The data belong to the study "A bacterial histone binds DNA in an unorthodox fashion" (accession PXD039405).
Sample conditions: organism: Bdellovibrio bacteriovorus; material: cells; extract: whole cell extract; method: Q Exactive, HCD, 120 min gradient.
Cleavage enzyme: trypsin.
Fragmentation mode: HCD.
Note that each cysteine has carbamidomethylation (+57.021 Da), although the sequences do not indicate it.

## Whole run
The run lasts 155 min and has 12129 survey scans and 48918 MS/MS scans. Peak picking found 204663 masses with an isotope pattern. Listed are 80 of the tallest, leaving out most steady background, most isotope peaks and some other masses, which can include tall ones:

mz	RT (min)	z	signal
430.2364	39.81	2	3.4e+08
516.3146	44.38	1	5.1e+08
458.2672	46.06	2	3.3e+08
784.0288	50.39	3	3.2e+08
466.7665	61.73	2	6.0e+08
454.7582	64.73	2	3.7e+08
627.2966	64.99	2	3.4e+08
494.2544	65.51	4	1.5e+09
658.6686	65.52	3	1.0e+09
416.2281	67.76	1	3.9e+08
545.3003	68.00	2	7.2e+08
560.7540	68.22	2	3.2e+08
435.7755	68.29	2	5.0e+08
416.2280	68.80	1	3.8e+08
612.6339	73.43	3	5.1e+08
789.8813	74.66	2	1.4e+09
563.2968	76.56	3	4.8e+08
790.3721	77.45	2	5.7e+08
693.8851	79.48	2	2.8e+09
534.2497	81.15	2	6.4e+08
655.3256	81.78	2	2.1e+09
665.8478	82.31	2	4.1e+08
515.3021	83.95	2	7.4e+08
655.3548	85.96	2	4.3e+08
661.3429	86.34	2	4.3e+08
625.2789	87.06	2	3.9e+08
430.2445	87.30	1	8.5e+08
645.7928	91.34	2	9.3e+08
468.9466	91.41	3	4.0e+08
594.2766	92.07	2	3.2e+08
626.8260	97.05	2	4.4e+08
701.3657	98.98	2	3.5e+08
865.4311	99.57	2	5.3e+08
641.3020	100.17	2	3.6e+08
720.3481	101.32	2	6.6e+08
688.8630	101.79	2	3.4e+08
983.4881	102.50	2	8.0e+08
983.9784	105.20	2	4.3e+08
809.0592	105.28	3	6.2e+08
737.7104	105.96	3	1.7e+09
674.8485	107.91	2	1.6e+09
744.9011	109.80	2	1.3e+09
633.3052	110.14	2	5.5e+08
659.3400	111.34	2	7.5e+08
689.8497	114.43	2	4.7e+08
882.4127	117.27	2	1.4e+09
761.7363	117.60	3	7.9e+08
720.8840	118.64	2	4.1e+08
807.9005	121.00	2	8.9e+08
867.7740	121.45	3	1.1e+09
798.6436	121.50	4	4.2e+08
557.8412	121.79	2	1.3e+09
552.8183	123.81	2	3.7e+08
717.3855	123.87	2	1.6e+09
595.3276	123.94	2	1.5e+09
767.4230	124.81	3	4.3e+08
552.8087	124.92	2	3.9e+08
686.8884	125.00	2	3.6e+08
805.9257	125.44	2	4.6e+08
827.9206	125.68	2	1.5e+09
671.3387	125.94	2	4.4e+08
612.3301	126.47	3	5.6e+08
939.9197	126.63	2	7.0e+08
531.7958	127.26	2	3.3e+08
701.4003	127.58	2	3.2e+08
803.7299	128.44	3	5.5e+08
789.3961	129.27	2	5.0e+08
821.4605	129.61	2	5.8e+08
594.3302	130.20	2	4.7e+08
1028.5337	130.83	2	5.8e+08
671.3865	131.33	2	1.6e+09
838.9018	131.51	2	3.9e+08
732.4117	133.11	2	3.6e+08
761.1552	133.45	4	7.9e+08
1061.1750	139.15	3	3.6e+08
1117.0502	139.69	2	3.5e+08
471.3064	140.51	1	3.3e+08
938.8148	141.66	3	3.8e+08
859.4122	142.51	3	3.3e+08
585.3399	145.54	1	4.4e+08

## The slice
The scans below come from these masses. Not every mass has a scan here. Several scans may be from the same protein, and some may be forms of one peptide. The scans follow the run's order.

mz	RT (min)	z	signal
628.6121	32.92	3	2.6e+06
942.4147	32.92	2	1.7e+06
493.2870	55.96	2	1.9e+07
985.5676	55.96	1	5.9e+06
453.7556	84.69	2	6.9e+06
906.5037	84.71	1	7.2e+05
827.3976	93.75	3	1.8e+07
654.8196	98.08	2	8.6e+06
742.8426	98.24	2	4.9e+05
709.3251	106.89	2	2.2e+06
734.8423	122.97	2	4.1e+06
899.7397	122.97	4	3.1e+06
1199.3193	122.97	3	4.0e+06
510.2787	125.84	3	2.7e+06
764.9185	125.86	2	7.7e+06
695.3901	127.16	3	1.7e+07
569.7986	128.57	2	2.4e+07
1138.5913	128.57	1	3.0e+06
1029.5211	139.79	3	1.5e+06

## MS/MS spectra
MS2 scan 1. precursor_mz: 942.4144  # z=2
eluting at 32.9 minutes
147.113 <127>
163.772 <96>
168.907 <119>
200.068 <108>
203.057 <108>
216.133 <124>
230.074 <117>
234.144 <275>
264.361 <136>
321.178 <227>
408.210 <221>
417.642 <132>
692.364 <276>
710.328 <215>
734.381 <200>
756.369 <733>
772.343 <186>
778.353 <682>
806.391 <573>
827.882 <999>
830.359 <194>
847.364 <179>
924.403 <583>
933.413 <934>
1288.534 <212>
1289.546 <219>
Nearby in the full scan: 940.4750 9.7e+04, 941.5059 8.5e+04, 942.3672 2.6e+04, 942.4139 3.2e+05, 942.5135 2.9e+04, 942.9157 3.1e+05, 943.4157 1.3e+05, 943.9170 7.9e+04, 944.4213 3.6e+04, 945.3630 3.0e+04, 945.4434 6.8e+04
Identified fragments: y1 +K = 147.113, y2 +S = 234.144, y3 +S = 321.178, y4 +S = 408.210, y8 = 710.328, y16(2+) = 827.882, b2 +ND = 230.074, b7 = 830.359, b12 = 1288.534, y2-18 = 216.133, p-18(2+) = 933.413, b12+i = 1289.546
Candidate: NDSIERDESQGGSTSSSK
Certainty: 0.90
Source protein: Outer membrane protein beta-barrel domain-containing protein (Bd3226, Q6MID6)

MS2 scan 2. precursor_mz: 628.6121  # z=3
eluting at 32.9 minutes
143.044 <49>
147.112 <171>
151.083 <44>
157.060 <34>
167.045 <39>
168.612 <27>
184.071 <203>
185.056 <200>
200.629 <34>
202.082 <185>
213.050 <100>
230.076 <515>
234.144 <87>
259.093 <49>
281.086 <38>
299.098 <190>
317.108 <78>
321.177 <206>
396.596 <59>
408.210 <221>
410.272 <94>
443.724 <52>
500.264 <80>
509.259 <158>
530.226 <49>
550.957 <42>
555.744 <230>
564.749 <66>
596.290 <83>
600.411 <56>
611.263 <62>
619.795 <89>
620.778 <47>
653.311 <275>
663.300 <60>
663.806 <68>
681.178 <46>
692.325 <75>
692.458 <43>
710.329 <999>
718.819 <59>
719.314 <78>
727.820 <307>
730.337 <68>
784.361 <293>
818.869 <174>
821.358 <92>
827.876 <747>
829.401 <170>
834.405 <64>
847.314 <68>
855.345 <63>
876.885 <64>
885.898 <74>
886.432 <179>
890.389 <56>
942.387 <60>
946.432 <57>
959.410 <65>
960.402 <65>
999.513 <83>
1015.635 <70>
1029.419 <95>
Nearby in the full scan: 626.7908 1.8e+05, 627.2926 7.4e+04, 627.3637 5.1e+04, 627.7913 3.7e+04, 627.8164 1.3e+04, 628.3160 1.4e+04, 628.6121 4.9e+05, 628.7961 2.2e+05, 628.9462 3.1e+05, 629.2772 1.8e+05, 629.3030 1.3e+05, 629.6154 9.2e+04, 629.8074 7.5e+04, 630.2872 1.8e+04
The same neutral mass as scan 1, in a different charge state and at about the same time. The peaks in common include that scan's b2, y1, y2, y3, y4, y8 and y16(2+).
Identified fragments: y1 +K = 147.112, y2 +S = 234.144, y3 +S = 321.177, y4 +S = 408.210, y5 +T = 509.259, y6 +S = 596.290, y7 +G = 653.311, y8 +G = 710.329, y13(2+) = 663.300, y14(2+) +E = 727.820, y15(2+) +I = 784.361, y16(2+) +S = 827.876, b2 +ND = 230.076, b3 +S = 317.108, b8 = 959.410, y8-18 = 692.325, y9-17 = 821.358, y14-18(2+) = 718.819, y14-17(2+) = 719.314, y16-18(2+) = 818.869, y17-17(2+) = 876.885, b2-17 = 213.050, b3-18 = 299.098, b8-17 = 942.387, b9-17 = 1029.419, a2 = 202.082, y13(2+)+i = 663.806
Candidate: NDSIERDESQGGSTSSSK
Certainty: 0.99
Source protein: Outer membrane protein beta-barrel domain-containing protein (Bd3226, Q6MID6)

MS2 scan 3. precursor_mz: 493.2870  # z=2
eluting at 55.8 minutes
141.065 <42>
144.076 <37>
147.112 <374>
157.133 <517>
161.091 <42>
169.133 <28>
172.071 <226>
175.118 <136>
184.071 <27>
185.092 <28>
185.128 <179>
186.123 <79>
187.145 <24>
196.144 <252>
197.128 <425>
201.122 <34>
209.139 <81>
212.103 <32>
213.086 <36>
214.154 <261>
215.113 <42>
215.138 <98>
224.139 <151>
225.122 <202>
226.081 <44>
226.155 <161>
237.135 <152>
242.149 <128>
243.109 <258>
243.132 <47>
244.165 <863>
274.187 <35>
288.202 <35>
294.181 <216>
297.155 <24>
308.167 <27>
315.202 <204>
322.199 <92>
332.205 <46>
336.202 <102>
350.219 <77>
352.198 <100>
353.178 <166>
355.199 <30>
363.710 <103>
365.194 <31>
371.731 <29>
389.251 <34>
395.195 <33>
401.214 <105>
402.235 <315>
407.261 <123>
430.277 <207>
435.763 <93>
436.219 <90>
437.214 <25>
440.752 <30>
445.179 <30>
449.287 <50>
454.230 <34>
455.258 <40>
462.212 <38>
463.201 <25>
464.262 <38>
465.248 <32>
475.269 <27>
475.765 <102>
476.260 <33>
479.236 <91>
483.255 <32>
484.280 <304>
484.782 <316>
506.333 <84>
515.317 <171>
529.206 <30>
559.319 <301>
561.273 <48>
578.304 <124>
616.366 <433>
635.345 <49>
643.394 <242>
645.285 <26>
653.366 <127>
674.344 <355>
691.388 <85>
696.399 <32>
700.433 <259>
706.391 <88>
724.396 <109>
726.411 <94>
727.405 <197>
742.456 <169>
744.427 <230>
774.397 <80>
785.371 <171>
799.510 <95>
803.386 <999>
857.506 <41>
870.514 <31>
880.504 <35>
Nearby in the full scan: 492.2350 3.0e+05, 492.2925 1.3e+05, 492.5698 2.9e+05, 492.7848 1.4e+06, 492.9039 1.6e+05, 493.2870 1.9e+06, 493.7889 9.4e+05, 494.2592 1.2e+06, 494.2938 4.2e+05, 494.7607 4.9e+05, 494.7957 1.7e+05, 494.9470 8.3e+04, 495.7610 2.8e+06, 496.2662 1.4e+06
Identified fragments: y1 +K = 147.112, y2 +P = 244.165, y3 +A = 315.202, y4 +S = 402.235, y5 +L = 515.317, y6 +T = 616.366, y7 +Q = 744.427, y8 +L = 857.506, b2 +QL = 242.149, y2-18 = 226.155, y7-18 = 726.411, y7-18(2+) = 363.710, b2-18 = 224.139, b2-17 = 225.122, b3-18 = 352.198, b3-17 = 353.178, b4-17 = 454.230, b6-18 = 653.366, b7-18 = 724.396, a2 = 214.154, p-18(2+) = 484.280, p-18(2+)+i = 484.782
Candidate: QLQTLSAPK
Certainty: 0.99
Source protein: Outer membrane protein beta-barrel domain-containing protein (Bd3226, Q6MID6)

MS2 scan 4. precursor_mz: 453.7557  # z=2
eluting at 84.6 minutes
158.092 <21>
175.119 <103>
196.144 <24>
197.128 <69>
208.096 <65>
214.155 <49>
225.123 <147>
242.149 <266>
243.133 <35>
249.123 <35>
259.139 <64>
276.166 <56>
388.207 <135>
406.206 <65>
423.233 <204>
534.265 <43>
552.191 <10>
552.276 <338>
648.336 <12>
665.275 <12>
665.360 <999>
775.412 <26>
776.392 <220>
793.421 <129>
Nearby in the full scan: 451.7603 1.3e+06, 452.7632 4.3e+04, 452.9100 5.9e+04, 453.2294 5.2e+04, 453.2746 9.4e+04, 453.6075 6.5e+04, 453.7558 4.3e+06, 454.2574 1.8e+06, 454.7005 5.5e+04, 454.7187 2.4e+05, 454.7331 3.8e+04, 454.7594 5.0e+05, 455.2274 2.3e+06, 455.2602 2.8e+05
Identified fragments: y1 +R = 175.119, y2 +T = 276.166, y3 +F = 423.233, y4 +E = 552.276, y5 +I = 665.360, y6 +Q = 793.421, b2 +LQ = 242.149, y1-17 = 158.092, y2-17 = 259.139, y3-17 = 406.206, y4-18 = 534.265, y5-17 = 648.336, y6-18 = 775.412, y6-17 = 776.392, y6-18(2+) = 388.207, b2-17 = 225.123, a2 = 214.155, int. IE = 243.133, int. FT = 249.123
Candidate: LQIEFTR
Certainty: 0.99
Source protein: Outer membrane protein beta-barrel domain-containing protein (Bd3226, Q6MID6)

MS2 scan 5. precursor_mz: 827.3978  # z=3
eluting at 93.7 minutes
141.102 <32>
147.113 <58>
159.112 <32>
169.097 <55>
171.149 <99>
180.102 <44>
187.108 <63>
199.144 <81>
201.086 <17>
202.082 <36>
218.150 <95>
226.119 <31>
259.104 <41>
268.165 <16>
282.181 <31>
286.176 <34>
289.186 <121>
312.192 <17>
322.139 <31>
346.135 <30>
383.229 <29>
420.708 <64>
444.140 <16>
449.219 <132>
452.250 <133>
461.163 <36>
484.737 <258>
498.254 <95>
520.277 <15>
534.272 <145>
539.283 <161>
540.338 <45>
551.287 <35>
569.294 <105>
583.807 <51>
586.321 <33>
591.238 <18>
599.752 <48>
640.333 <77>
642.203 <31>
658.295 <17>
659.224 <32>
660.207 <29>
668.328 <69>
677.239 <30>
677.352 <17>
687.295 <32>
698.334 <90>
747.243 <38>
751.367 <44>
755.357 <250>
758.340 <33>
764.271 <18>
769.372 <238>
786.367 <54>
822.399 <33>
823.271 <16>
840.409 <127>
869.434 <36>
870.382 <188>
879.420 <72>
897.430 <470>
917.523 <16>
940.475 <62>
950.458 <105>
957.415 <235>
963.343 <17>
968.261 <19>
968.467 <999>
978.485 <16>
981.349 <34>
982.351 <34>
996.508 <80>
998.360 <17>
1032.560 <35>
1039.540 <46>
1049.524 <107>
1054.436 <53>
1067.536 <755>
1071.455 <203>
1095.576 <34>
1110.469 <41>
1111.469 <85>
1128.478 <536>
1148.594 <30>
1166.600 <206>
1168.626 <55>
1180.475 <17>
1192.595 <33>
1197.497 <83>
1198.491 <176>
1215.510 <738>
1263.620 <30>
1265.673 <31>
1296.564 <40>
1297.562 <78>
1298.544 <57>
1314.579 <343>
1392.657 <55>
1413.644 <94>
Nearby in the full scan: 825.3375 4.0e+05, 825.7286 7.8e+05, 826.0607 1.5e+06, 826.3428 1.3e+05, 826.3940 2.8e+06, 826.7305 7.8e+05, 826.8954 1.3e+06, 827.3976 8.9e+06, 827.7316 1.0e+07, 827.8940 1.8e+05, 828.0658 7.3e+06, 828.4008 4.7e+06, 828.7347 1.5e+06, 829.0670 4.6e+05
Identified fragments: nothing assigned
Candidate: no confident match

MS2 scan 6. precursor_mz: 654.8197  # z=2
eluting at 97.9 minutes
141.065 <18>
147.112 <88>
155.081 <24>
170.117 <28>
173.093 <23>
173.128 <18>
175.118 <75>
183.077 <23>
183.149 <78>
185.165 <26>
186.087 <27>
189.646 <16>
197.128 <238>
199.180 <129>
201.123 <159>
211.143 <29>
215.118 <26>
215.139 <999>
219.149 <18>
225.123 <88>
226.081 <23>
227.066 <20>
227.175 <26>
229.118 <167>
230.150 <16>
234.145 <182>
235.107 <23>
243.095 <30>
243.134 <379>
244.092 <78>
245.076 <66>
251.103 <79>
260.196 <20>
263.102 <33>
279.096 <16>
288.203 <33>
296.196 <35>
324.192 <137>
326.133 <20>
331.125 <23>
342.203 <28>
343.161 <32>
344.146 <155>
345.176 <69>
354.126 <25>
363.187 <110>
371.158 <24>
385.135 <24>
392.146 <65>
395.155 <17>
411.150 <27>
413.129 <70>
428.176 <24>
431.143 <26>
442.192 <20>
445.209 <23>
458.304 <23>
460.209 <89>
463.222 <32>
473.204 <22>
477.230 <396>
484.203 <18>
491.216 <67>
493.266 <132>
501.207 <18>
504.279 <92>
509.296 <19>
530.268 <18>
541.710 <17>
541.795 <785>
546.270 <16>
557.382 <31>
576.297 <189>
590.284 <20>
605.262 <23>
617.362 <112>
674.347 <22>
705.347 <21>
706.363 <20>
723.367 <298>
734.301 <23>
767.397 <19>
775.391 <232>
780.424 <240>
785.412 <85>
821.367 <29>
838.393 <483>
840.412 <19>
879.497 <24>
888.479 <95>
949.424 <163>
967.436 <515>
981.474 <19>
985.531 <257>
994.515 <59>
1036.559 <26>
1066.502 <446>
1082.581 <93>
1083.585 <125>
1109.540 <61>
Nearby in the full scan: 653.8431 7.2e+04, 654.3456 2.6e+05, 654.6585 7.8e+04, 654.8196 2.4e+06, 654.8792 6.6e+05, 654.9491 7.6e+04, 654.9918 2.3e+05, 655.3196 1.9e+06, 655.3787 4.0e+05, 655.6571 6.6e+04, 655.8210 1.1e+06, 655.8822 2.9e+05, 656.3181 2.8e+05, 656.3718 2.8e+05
Identified fragments: y1 +K = 147.112, y2 +S = 234.145, y3 +E = 363.187, y4 +N = 477.230, y5 +V = 576.297, y6 +F = 723.367, y7 +D = 838.393, y8 +E = 967.436, y9 +V = 1066.502, b2 +EI = 243.134, b3 +V = 342.203, y3-18 = 345.176, y7-17 = 821.367, y8-18 = 949.424, b2-18 = 225.123, b3-18 = 324.192, a2 = 215.139, int. VE-28 = 201.123, int. NE-18 = 226.081, int. ED-18 = 227.066, int. VE = 229.118, int. DF-28 = 235.107, int. NE = 244.092, int. ED = 245.076, int. DF = 263.102, int. VED-18 = 326.133, int. NES = 331.125, int. VNE = 343.161, int. VED = 344.146, int. EDF = 392.146, int. VEDF = 491.216
Candidate: EIVEDFVNESK
Certainty: 0.99
Source protein: HPt domain-containing protein (Bd1818, Q6MM29)
Probably co-isolated: LLPPITEEQIR (2+), giving y1 = 175.118, b2 = 227.175, y2 = 288.203, y5 = 674.347, y6 = 775.391, y7 = 888.479, y8 = 985.531, y9 = 1082.581

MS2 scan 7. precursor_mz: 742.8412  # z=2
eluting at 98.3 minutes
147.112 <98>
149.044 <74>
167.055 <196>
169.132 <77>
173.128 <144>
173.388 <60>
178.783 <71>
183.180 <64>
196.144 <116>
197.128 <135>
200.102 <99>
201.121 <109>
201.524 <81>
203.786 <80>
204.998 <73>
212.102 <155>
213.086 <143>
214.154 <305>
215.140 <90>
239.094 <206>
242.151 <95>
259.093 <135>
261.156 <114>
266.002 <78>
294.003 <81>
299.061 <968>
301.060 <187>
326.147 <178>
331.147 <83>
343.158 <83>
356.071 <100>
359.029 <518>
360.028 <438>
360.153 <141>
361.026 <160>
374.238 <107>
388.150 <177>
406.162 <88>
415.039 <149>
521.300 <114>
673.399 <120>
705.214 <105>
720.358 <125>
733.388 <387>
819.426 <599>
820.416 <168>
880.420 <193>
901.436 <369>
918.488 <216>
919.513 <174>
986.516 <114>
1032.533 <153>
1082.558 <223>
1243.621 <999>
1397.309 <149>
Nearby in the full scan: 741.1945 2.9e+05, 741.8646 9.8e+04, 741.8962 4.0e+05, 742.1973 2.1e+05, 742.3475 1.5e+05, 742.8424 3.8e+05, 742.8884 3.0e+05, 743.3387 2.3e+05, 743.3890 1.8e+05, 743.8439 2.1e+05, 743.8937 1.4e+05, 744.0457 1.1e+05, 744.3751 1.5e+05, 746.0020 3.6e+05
Identified fragments: y1 +K = 147.112, y2 +N = 261.156, y3 +L = 374.238, y4 +F = 521.300, y6 +PD = 733.388, y7 +M(ox) = 880.420, b2 +EE = 259.093, b3 +F = 406.162, b3-18 = 388.150
Candidate: EEFAQM(ox)PDFLNK
Certainty: 0.90
Source protein: Peptidyl-tRNA hydrolase (pth, Q6MJR3)

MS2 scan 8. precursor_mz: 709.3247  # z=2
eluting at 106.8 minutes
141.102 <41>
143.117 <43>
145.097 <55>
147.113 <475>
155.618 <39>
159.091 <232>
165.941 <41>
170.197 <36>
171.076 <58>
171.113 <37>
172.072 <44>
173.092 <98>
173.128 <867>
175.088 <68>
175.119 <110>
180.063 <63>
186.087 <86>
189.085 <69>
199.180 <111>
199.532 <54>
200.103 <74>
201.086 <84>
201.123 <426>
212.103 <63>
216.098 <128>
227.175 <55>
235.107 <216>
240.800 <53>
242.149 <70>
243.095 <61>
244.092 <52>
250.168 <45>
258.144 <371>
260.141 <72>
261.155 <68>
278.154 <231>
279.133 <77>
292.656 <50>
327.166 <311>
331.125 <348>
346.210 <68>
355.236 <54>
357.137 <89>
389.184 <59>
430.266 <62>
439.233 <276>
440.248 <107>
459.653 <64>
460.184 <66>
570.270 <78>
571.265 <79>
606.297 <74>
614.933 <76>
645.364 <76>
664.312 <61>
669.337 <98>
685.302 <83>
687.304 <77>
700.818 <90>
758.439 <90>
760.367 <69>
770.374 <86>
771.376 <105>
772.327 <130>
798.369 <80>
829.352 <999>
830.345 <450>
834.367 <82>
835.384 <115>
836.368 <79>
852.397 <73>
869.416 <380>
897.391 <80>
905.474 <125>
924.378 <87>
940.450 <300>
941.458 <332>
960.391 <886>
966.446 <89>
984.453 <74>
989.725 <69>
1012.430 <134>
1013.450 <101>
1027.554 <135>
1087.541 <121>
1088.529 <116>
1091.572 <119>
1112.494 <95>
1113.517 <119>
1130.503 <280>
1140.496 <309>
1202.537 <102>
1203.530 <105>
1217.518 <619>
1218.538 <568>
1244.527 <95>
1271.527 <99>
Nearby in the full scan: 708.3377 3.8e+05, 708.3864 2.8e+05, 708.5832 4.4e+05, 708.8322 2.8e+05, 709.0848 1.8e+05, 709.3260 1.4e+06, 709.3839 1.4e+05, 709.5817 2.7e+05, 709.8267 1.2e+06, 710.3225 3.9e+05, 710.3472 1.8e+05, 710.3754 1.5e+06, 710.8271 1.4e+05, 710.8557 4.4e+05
Identified fragments: y1 +R = 175.119, y3 +YT = 439.233, y5 +MD = 685.302, y6 +S = 772.327, y7 +G = 829.352, y8 +M = 960.391, y10 +GL = 1130.503, y11 +S = 1217.518, b2 +SI = 201.123, y10-18 = 1112.494, b4-18 = 327.166, b5-18 = 440.248, a2 = 173.128, p-17(2+) = 700.818, int. ISG = 258.144, int. SGLM = 389.184
Candidate: SISGLMGSMDYTR
Certainty: 0.99
Source protein: Peptidyl-tRNA hydrolase (pth, Q6MJR3)

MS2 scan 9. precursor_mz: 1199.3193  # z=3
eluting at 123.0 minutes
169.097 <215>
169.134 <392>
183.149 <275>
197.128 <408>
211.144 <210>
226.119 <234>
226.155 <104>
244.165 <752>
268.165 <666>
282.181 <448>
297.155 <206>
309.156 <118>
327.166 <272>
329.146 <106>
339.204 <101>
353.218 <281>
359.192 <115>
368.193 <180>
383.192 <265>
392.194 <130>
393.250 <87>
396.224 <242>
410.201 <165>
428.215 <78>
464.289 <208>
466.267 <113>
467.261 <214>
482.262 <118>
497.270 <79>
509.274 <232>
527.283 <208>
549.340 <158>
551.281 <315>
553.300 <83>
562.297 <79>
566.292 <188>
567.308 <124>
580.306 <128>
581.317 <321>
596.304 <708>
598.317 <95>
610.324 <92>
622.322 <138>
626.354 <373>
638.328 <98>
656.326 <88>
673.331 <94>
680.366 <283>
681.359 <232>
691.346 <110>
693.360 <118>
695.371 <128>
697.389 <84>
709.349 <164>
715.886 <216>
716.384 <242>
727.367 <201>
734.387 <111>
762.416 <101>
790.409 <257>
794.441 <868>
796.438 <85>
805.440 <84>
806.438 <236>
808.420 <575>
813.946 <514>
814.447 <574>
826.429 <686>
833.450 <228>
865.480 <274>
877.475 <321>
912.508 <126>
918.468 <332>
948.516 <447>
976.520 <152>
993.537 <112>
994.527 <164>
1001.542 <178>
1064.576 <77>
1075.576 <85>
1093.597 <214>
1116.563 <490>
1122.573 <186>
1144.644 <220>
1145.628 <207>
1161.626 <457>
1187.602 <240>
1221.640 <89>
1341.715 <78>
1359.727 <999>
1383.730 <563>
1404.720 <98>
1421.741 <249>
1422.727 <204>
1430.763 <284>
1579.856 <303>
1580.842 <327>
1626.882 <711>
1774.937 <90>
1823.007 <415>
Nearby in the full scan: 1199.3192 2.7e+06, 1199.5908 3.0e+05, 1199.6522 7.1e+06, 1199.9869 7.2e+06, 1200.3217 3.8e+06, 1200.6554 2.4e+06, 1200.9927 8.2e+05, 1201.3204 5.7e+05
Identified fragments: y2 +PK = 244.165, y3 +D = 359.192, y6 +PAV = 626.354, y7 +A = 697.389, y8 +P = 794.441, y9 +A = 865.480, y10 +Q = 993.537, y10(2+) = 497.270, y11 +A = 1064.576, y12 +P = 1161.626, y12(2+) = 581.317, y14 +PT = 1359.727, y14(2+) = 680.366, y15 +A = 1430.763, y15(2+) = 715.886, y17 +PV = 1626.882, y17(2+) = 813.946, y19 +PV = 1823.007, b7 = 727.367, b8 +V = 826.429, b10 +PA = 994.527, b11 +V = 1093.597, b12 +Q = 1221.640, b14 +AE = 1421.741, y2-18 = 226.155, y14-18 = 1341.715, y17-17(2+) = 805.440, b7-18 = 709.349, b8-18 = 808.420, b10-18 = 976.520, b11-18 = 1075.576, int. VAP = 268.165, int. PIA = 282.181, int. APQ = 297.155, int. PQT-18 = 309.156, int. PQT = 327.166, int. QAE = 329.146, int. AAPV = 339.204, int. PIAA = 353.218, int. PAQA = 368.193, int. PAVD = 383.192, int. PVPV = 393.250, int. VAPQ = 396.224, int. PQTT = 428.215, int. PVPVA = 464.289, int. PVAPT = 466.267, int. PAVQA = 467.261, int. PQTTV = 527.283, int. PIAAPV = 549.340, int. PAPAVD = 551.281, int. PTPAQA = 566.292, int. PAVQAE = 596.304, y15(2+)+i = 716.384, y17(2+)+i = 814.447
Candidate: EVAPQTTVPAVQAEPIAAPVPVAPTPAQAPAPAVDPK
Certainty: 0.95
Source protein: Outer membrane protein beta-barrel domain-containing protein (Bd3226, Q6MID6)

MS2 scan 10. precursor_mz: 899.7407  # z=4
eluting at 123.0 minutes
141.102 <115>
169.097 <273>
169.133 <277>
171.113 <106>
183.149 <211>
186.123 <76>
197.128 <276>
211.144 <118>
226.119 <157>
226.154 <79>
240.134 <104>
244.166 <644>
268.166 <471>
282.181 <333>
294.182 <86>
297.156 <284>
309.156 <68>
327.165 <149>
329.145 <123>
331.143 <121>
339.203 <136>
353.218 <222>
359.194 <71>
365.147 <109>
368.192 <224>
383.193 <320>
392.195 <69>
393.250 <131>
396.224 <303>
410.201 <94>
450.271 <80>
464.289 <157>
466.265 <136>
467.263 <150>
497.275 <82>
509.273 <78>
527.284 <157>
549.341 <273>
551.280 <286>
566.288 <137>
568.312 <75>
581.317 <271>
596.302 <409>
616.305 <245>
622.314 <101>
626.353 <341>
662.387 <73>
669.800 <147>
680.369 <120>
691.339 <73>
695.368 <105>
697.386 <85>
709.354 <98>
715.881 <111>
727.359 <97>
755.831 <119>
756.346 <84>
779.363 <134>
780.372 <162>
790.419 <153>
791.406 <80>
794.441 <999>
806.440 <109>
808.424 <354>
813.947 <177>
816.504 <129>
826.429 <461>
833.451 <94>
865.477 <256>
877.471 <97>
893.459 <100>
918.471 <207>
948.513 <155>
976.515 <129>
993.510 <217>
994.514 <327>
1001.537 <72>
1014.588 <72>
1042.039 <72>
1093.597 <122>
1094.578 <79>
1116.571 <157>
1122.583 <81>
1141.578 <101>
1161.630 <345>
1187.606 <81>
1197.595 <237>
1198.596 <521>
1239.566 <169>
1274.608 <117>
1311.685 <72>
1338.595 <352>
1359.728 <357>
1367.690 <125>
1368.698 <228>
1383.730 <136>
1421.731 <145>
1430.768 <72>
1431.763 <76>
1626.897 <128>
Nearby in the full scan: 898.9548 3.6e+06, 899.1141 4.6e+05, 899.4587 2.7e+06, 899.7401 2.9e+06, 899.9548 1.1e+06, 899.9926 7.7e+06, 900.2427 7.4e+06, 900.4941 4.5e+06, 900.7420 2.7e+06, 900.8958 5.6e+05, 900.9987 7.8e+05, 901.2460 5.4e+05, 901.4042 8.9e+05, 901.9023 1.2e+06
The same neutral mass as scan 9, in a different charge state and at about the same time. Recurring here: that scan's y12, y12(2+), y14, y14(2+), y15, y15(2+), y17 and y17(2+).
Identified fragments: y2 +PK = 244.166, y3 +D = 359.194, y6 +PAV = 626.353, y7 +A = 697.386, y8 +P = 794.441, y9 +A = 865.477, y10(2+) +Q = 497.275, y12 +PA = 1161.630, y12(2+) = 581.317, y14 +PT = 1359.728, y14(2+) = 680.369, y15 +A = 1430.768, y15(2+) = 715.881, y17 +PV = 1626.897, y17(2+) = 813.947, b7 = 727.359, b8 +V = 826.429, b10 +PA = 994.514, b11 +V = 1093.597, b14 +QAE = 1421.731, y2-18 = 226.154, b7-18 = 709.354, b8-18 = 808.424, b10-18 = 976.515, int. AAP = 240.134, int. VAP = 268.166, int. PIA = 282.181, int. PVP = 294.182, int. APQ = 297.156, int. PQT-18 = 309.156, int. PQT = 327.165, int. QAE = 329.145, int. AAPV = 339.203, int. PIAA = 353.218, int. PAQA = 368.192, int. PAVD = 383.193, int. PVPV = 393.250, int. VAPQ = 396.224, int. PIAAP = 450.271, int. PVPVA = 464.289, int. PVAPT = 466.265, int. PAVQA = 467.263, int. PQTTV = 527.284, int. PIAAPV = 549.341, int. PAPAVD = 551.280, int. PAVQAE = 596.302, y15+i = 1431.763
Candidate: EVAPQTTVPAVQAEPIAAPVPVAPTPAQAPAPAVDPK
Certainty: 0.90
Source protein: Outer membrane protein beta-barrel domain-containing protein (Bd3226, Q6MID6)
Probably co-isolated: LGCVGIGFTIYPGSAER (2+), giving b2 = 171.113, b3 = 331.143, y6 = 616.305, y7 = 779.363, y11 = 1197.595, y13 = 1367.690

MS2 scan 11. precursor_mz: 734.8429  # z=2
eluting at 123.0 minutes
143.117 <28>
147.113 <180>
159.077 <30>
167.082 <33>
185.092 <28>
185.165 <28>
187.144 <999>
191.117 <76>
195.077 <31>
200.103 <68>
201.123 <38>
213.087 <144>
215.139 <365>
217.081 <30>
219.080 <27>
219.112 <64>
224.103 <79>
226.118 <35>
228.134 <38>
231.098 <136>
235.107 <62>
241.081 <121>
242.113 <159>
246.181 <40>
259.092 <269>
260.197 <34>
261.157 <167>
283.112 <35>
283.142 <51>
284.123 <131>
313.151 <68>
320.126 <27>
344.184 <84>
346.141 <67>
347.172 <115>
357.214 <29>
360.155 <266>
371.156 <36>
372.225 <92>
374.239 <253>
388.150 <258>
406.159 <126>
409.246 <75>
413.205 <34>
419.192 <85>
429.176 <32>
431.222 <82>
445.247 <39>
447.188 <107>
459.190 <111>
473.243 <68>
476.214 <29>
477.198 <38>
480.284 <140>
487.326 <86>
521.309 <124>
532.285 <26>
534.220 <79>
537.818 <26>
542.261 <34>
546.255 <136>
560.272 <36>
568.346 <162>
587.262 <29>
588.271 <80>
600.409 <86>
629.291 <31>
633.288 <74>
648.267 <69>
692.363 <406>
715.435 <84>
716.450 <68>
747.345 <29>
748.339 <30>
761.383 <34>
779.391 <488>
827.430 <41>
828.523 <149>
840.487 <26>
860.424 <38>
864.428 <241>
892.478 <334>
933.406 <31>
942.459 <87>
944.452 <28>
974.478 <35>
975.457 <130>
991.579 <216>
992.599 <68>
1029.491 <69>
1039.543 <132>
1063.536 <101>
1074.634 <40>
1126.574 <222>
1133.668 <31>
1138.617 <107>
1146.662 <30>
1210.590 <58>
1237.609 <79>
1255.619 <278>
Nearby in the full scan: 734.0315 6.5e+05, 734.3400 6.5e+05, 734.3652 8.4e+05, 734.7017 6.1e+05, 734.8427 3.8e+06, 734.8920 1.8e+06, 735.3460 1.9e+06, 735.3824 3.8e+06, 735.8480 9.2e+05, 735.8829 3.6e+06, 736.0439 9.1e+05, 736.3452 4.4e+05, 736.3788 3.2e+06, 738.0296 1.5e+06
Against scan 7, the neutral mass is about 16.00 Da lighter. The peaks in common include that scan's b2, b3, y1, y2, y3 and y4. Moved by the same mass: scan 7's y7 to 864.428.
Identified fragments: y1 +K = 147.113, y2 +N = 261.157, y3 +L = 374.239, y4 +F = 521.309, y7 +MPD = 864.428, y9 +AQ = 1063.536, y10 +F = 1210.590, b2 +EE = 259.092, b3 +F = 406.159, b4 +A = 477.198, y3-17 = 357.214, y8-18 = 974.478, y8-17 = 975.457, b2-18 = 241.081, b3-18 = 388.150, b4-18 = 459.190, a2 = 231.098, int. FAQ = 347.172, int. PDF = 360.155, int. PDFL = 473.243, int. EFAQ = 476.214
Candidate: EEFAQMPDFLNK
Certainty: 0.99
Source protein: Peptidyl-tRNA hydrolase (pth, Q6MJR3)
Probably co-isolated: TIESFLSPDAYVK (2+), giving b2 = 215.139, y2 = 246.181, b3 = 344.184, y3 = 409.246, y4 = 480.284, y6 = 692.363, y7 = 779.391, y8 = 892.478, y9 = 1039.543, y10 = 1126.574, y11 = 1255.619

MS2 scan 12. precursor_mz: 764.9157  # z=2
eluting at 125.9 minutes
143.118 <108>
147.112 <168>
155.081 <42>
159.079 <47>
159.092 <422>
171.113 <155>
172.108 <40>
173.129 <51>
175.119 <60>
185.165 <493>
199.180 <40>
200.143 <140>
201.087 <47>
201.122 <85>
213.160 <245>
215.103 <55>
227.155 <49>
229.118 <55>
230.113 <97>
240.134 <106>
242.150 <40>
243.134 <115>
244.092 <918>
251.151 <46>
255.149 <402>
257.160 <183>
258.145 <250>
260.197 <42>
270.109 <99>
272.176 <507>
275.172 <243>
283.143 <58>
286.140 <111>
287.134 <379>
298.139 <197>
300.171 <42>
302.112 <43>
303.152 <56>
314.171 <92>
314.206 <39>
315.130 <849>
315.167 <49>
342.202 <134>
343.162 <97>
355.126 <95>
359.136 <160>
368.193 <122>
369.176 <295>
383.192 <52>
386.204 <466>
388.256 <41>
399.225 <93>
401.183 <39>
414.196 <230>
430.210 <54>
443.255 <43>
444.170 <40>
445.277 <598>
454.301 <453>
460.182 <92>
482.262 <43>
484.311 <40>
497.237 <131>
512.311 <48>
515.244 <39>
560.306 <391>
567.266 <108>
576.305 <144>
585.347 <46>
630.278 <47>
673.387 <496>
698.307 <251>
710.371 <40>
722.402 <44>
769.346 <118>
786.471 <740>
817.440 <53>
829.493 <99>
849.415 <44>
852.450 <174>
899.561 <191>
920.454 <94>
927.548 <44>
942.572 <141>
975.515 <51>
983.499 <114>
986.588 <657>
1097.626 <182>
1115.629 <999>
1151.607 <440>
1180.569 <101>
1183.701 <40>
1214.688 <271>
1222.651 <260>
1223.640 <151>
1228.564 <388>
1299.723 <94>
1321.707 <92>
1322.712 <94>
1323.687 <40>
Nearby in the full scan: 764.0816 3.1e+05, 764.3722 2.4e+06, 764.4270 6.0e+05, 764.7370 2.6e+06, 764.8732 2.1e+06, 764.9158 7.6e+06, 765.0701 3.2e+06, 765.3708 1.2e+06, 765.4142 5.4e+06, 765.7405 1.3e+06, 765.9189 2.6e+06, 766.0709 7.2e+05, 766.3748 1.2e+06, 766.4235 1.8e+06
Identified fragments: y1 +K = 147.112, y2 +Q = 275.172, y3 +I = 388.256, y4 +G = 445.277, y5 +D = 560.306, y6 +L = 673.387, y7 +I = 786.471, y8 +I = 899.561, y9 +S = 986.588, y10 +E = 1115.629, y11 +V = 1214.688, b3 +AGD = 244.092, b4 +A = 315.130, b5 +V = 414.196, b7 +ES = 630.278, y2-18 = 257.160, y2-17 = 258.145, y10-18 = 1097.626, a4 = 287.134, a5 = 386.204, int. AV-28 = 143.118, int. AV = 171.113, int. SI-28 = 173.129, int. SI = 201.122, int. VE = 229.118, int. IQ = 242.150, int. DAV = 286.140, int. SII = 314.206, int. ILD = 342.202, int. GDAV = 343.162, int. ILDG = 399.225
Candidate: AGDAVESIILDGIQK
Certainty: 0.99
Source protein: Peptidyl-tRNA hydrolase (pth, Q6MJR3)

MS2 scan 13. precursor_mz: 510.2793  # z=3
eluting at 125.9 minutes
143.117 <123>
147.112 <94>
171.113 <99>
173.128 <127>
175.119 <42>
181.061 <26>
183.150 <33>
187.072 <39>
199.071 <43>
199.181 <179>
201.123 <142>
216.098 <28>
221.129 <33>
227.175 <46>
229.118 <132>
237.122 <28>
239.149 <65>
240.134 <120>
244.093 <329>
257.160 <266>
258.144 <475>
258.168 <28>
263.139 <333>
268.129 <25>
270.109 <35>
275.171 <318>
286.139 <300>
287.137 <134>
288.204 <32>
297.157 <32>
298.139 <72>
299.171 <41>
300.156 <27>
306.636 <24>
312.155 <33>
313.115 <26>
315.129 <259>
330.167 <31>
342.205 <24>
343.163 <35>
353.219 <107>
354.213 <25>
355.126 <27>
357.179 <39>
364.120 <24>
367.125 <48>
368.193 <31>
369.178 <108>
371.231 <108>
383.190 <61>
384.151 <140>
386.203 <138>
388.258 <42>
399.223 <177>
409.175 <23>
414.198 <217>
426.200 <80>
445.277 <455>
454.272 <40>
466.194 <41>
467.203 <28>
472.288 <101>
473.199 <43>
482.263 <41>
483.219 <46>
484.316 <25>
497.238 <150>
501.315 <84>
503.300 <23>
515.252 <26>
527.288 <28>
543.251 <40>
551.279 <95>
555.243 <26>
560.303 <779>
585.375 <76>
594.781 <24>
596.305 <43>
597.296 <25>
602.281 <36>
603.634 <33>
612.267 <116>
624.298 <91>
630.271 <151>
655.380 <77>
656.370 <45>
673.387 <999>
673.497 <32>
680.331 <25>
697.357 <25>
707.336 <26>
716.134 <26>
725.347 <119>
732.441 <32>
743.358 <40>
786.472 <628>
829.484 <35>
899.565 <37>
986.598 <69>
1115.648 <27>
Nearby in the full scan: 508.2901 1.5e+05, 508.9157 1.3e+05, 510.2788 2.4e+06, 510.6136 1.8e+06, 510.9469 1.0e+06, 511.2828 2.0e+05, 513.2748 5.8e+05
The same neutral mass as scan 12, at another charge and at about the same time. Shared peaks include scan 12's y2, y3, y4, y5, y6, y7, y8 and y9.
Identified fragments: y1 +K = 147.112, y2 +Q = 275.171, y3 +I = 388.258, y4 +G = 445.277, y5 +D = 560.303, y6 +L = 673.387, y7 +I = 786.472, y8 +I = 899.565, y9 +S = 986.598, b3 +AGD = 244.093, b4 +A = 315.129, b5 +V = 414.198, b7 +ES = 630.271, b8 +I = 743.358, y2-18 = 257.160, y2-17 = 258.144, y3-17 = 371.231, y6-18 = 655.380, y6-17 = 656.370, b7-18 = 612.267, b8-18 = 725.347, a3 = 216.098, a4 = 287.137, a5 = 386.203, a7 = 602.281, int. AV-28 = 143.117, int. AV = 171.113, int. SI-28 = 173.128, int. DA = 187.072, int. II-28 = 199.181, int. SI = 201.123, int. II = 227.175, int. VE = 229.118, int. DAV = 286.139, int. GIQ = 299.171, int. AVE = 300.156, int. ESI-18 = 312.155, int. ESI = 330.167, int. ILD = 342.205, int. GDAV = 343.163, int. ILDG = 399.223
Candidate: AGDAVESIILDGIQK
Certainty: 0.99
Source protein: Peptidyl-tRNA hydrolase (pth, Q6MJR3)

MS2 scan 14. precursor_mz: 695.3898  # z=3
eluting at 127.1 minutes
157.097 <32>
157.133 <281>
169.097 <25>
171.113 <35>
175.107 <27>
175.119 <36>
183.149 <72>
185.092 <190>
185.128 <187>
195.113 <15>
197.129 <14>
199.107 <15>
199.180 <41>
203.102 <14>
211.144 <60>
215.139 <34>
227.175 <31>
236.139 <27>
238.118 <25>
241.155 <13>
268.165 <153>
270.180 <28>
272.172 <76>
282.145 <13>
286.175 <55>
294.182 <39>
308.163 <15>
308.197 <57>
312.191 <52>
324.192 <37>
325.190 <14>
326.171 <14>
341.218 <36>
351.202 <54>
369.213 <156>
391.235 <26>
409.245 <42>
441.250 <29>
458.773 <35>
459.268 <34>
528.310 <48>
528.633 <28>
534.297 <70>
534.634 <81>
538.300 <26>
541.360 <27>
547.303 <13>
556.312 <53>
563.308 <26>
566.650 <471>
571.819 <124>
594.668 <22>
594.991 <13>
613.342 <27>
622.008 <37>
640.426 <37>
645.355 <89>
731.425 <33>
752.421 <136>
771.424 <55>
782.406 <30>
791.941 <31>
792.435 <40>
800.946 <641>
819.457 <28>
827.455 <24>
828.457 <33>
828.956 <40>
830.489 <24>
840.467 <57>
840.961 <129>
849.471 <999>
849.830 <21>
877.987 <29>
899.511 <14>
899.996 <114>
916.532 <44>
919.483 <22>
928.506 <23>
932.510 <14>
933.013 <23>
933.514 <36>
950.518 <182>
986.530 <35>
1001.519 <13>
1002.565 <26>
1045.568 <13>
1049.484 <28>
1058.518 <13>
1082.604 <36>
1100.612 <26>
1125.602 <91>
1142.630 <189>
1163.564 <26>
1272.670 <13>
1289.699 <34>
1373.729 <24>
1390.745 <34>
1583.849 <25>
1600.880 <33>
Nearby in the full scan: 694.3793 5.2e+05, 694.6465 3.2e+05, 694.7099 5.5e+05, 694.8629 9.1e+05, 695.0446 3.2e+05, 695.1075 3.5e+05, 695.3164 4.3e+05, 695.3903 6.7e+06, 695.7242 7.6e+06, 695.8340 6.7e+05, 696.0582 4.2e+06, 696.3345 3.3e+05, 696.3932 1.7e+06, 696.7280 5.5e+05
Identified fragments: y1 +R = 175.119, y2 +P = 272.172, y4 +LR = 541.360, y5 +V = 640.426, y7 +FE = 916.532, y7(2+) = 458.773, y8 +E = 1045.568, y9 +P = 1142.630, y9(2+) = 571.819, y10 +F = 1289.699, y10(2+) = 645.355, y11 +T = 1390.745, y12(2+) +L = 752.421, y13 +P = 1600.880, y13(2+) = 800.946, y14(2+) +P = 849.471, y15(2+) +T = 899.996, y16(2+) +T = 950.518, b2 +AL = 185.128, b3 +T = 286.175, y7-17 = 899.511, y9-17 = 1125.602, y10-17 = 1272.670, y11-17 = 1373.729, y13-17 = 1583.849, y13-18(2+) = 791.941, y13-17(2+) = 792.435, y14-18(2+) = 840.467, y14-17(2+) = 840.961, b3-18 = 268.165, b4-18 = 369.213, a2 = 157.133, int. TP-28 = 171.113, int. TT-28 = 175.107, int. PL-28 = 183.149, int. TT-18 = 185.092, int. PP = 195.113, int. LT-18 = 197.129, int. TP = 199.107, int. TT = 203.102, int. PL = 211.144, int. LT = 215.139, int. PLT-18 = 294.182, int. PPL = 308.197, int. PLT = 312.191, int. TPPL = 409.245, int. PPLTF = 556.312
Candidate: ALTTPPLTFPEFEVLRPR
Certainty: 0.99
Source protein: Outer membrane protein beta-barrel domain-containing protein (Bd3226, Q6MID6)

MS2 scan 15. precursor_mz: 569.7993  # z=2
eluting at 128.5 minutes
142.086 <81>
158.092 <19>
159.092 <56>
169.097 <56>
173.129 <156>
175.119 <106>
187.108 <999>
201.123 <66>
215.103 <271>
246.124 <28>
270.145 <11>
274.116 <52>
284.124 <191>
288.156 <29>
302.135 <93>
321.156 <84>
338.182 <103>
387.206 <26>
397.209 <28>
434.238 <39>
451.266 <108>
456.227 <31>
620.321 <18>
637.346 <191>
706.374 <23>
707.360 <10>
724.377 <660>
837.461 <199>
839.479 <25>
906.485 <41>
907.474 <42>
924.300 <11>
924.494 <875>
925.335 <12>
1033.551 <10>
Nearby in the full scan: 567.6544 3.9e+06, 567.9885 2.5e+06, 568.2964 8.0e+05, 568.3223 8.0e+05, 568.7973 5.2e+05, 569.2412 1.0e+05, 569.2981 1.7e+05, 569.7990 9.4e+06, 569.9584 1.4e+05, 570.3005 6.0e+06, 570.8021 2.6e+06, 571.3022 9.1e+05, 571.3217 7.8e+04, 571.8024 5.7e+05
Identified fragments: y1 +R = 175.119, y2 +Y = 338.182, y3 +L = 451.266, y4 +W = 637.346, y5 +S = 724.377, y6 +L = 837.461, y7 +S = 924.494, b2 +DV = 215.103, b3 +S = 302.135, y1-17 = 158.092, y2-17 = 321.156, y3-17 = 434.238, y4-17 = 620.321, y7-18 = 906.485, y7-17 = 907.474, b3-18 = 284.124, b4-18 = 397.209, a2 = 187.108, int. SL-28 = 173.129, int. SL = 201.123, int. SW-28 = 246.124, int. SLS-18 = 270.145, int. SW = 274.116, int. SLS = 288.156, int. LSW = 387.206, imm(W) = 159.092
Candidate: DVSLSWLYR
Certainty: 0.99
Source protein: Outer membrane protein beta-barrel domain-containing protein (Bd3226, Q6MID6)

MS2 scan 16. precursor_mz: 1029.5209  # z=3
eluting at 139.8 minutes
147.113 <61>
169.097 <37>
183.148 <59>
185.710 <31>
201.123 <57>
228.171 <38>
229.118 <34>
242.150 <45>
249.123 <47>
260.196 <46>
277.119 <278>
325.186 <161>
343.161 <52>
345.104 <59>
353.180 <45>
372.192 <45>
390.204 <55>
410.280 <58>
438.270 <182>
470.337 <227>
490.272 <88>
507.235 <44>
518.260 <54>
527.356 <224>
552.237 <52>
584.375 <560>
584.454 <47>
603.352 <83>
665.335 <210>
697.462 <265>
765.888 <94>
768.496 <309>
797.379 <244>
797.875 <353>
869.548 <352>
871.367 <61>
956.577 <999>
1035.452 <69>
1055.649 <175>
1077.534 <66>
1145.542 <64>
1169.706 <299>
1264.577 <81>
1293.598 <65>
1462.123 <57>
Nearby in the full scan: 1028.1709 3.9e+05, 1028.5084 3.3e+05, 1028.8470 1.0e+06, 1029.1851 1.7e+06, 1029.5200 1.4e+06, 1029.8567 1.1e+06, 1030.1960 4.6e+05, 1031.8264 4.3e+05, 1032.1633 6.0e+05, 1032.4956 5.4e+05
Identified fragments: y1 +K = 147.113, y2 +I = 260.196, y4 +PL = 470.337, y5 +G = 527.356, y6 +G = 584.375, y7 +I = 697.462, y8 +A = 768.496, y9 +T = 869.548, y10 +S = 956.577, y11 +V = 1055.649, y12 +N = 1169.706, b2 +FE = 277.119, b3 +L = 390.204, b5 +GA = 518.260, b6 +F = 665.335, y22-17(2+) = 1145.542, b3-18 = 372.192, b10-18 = 1077.534, a2 = 249.123, int. LS = 201.123, int. DL = 229.118, int. LGA = 242.150, int. IGGP = 325.186, int. DLN = 343.161, int. NDD = 345.104
Candidate: FELGAFLSTEYAENDDLNVSTAIGGPLIK at M+2
Certainty: 0.98
Source protein: Outer membrane protein beta-barrel domain-containing protein (Bd3226, Q6MID6)

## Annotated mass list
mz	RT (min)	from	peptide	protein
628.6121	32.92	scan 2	NDSIERDESQGGSTSSSK	Outer membrane protein beta-barrel domain-containing protein (Q6MID6)
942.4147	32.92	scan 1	NDSIERDESQGGSTSSSK	Outer membrane protein beta-barrel domain-containing protein (Q6MID6)
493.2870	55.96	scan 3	QLQTLSAPK	Outer membrane protein beta-barrel domain-containing protein (Q6MID6)
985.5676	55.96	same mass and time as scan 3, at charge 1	QLQTLSAPK	Outer membrane protein beta-barrel domain-containing protein (Q6MID6)
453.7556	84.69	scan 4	LQIEFTR	Outer membrane protein beta-barrel domain-containing protein (Q6MID6)
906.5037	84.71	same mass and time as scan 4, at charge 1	LQIEFTR	Outer membrane protein beta-barrel domain-containing protein (Q6MID6)
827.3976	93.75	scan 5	unassigned	-
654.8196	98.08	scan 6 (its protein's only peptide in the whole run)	EIVEDFVNESK	HPt domain-containing protein (Q6MM29) (rests on one peptide)
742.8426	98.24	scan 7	EEFAQM(ox)PDFLNK	pth
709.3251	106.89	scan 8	SISGLMGSMDYTR	pth
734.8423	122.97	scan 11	EEFAQMPDFLNK	pth
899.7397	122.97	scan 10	EVAPQTTVPAVQAEPIAAPVPVAPTPAQAPAPAVDPK	Outer membrane protein beta-barrel domain-containing protein (Q6MID6)
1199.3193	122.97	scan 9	EVAPQTTVPAVQAEPIAAPVPVAPTPAQAPAPAVDPK	Outer membrane protein beta-barrel domain-containing protein (Q6MID6)
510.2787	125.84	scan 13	AGDAVESIILDGIQK	pth
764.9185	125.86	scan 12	AGDAVESIILDGIQK	pth
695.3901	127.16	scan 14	ALTTPPLTFPEFEVLRPR	Outer membrane protein beta-barrel domain-containing protein (Q6MID6)
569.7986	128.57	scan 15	DVSLSWLYR	Outer membrane protein beta-barrel domain-containing protein (Q6MID6)
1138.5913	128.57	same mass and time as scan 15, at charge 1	DVSLSWLYR	Outer membrane protein beta-barrel domain-containing protein (Q6MID6)
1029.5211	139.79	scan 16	FELGAFLSTEYAENDDLNVSTAIGGPLIK at M+2	Outer membrane protein beta-barrel domain-containing protein (Q6MID6)

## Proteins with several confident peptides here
- Scans 1, 2, 3, 4, 9, 10, 14, 15 and 16: 7 peptides of Outer membrane protein beta-barrel domain-containing protein (Bd3226, Q6MID6). These scans cover residues 40-76, 90-98, 121-165, 171-177 and 182-210 of its 305 residues.
- Scans 7, 8, 11, 12 and 13: 3 peptides of Peptidyl-tRNA hydrolase (pth, Q6MJR3). These scans cover residues 116-128 and 154-180 of its 187 residues.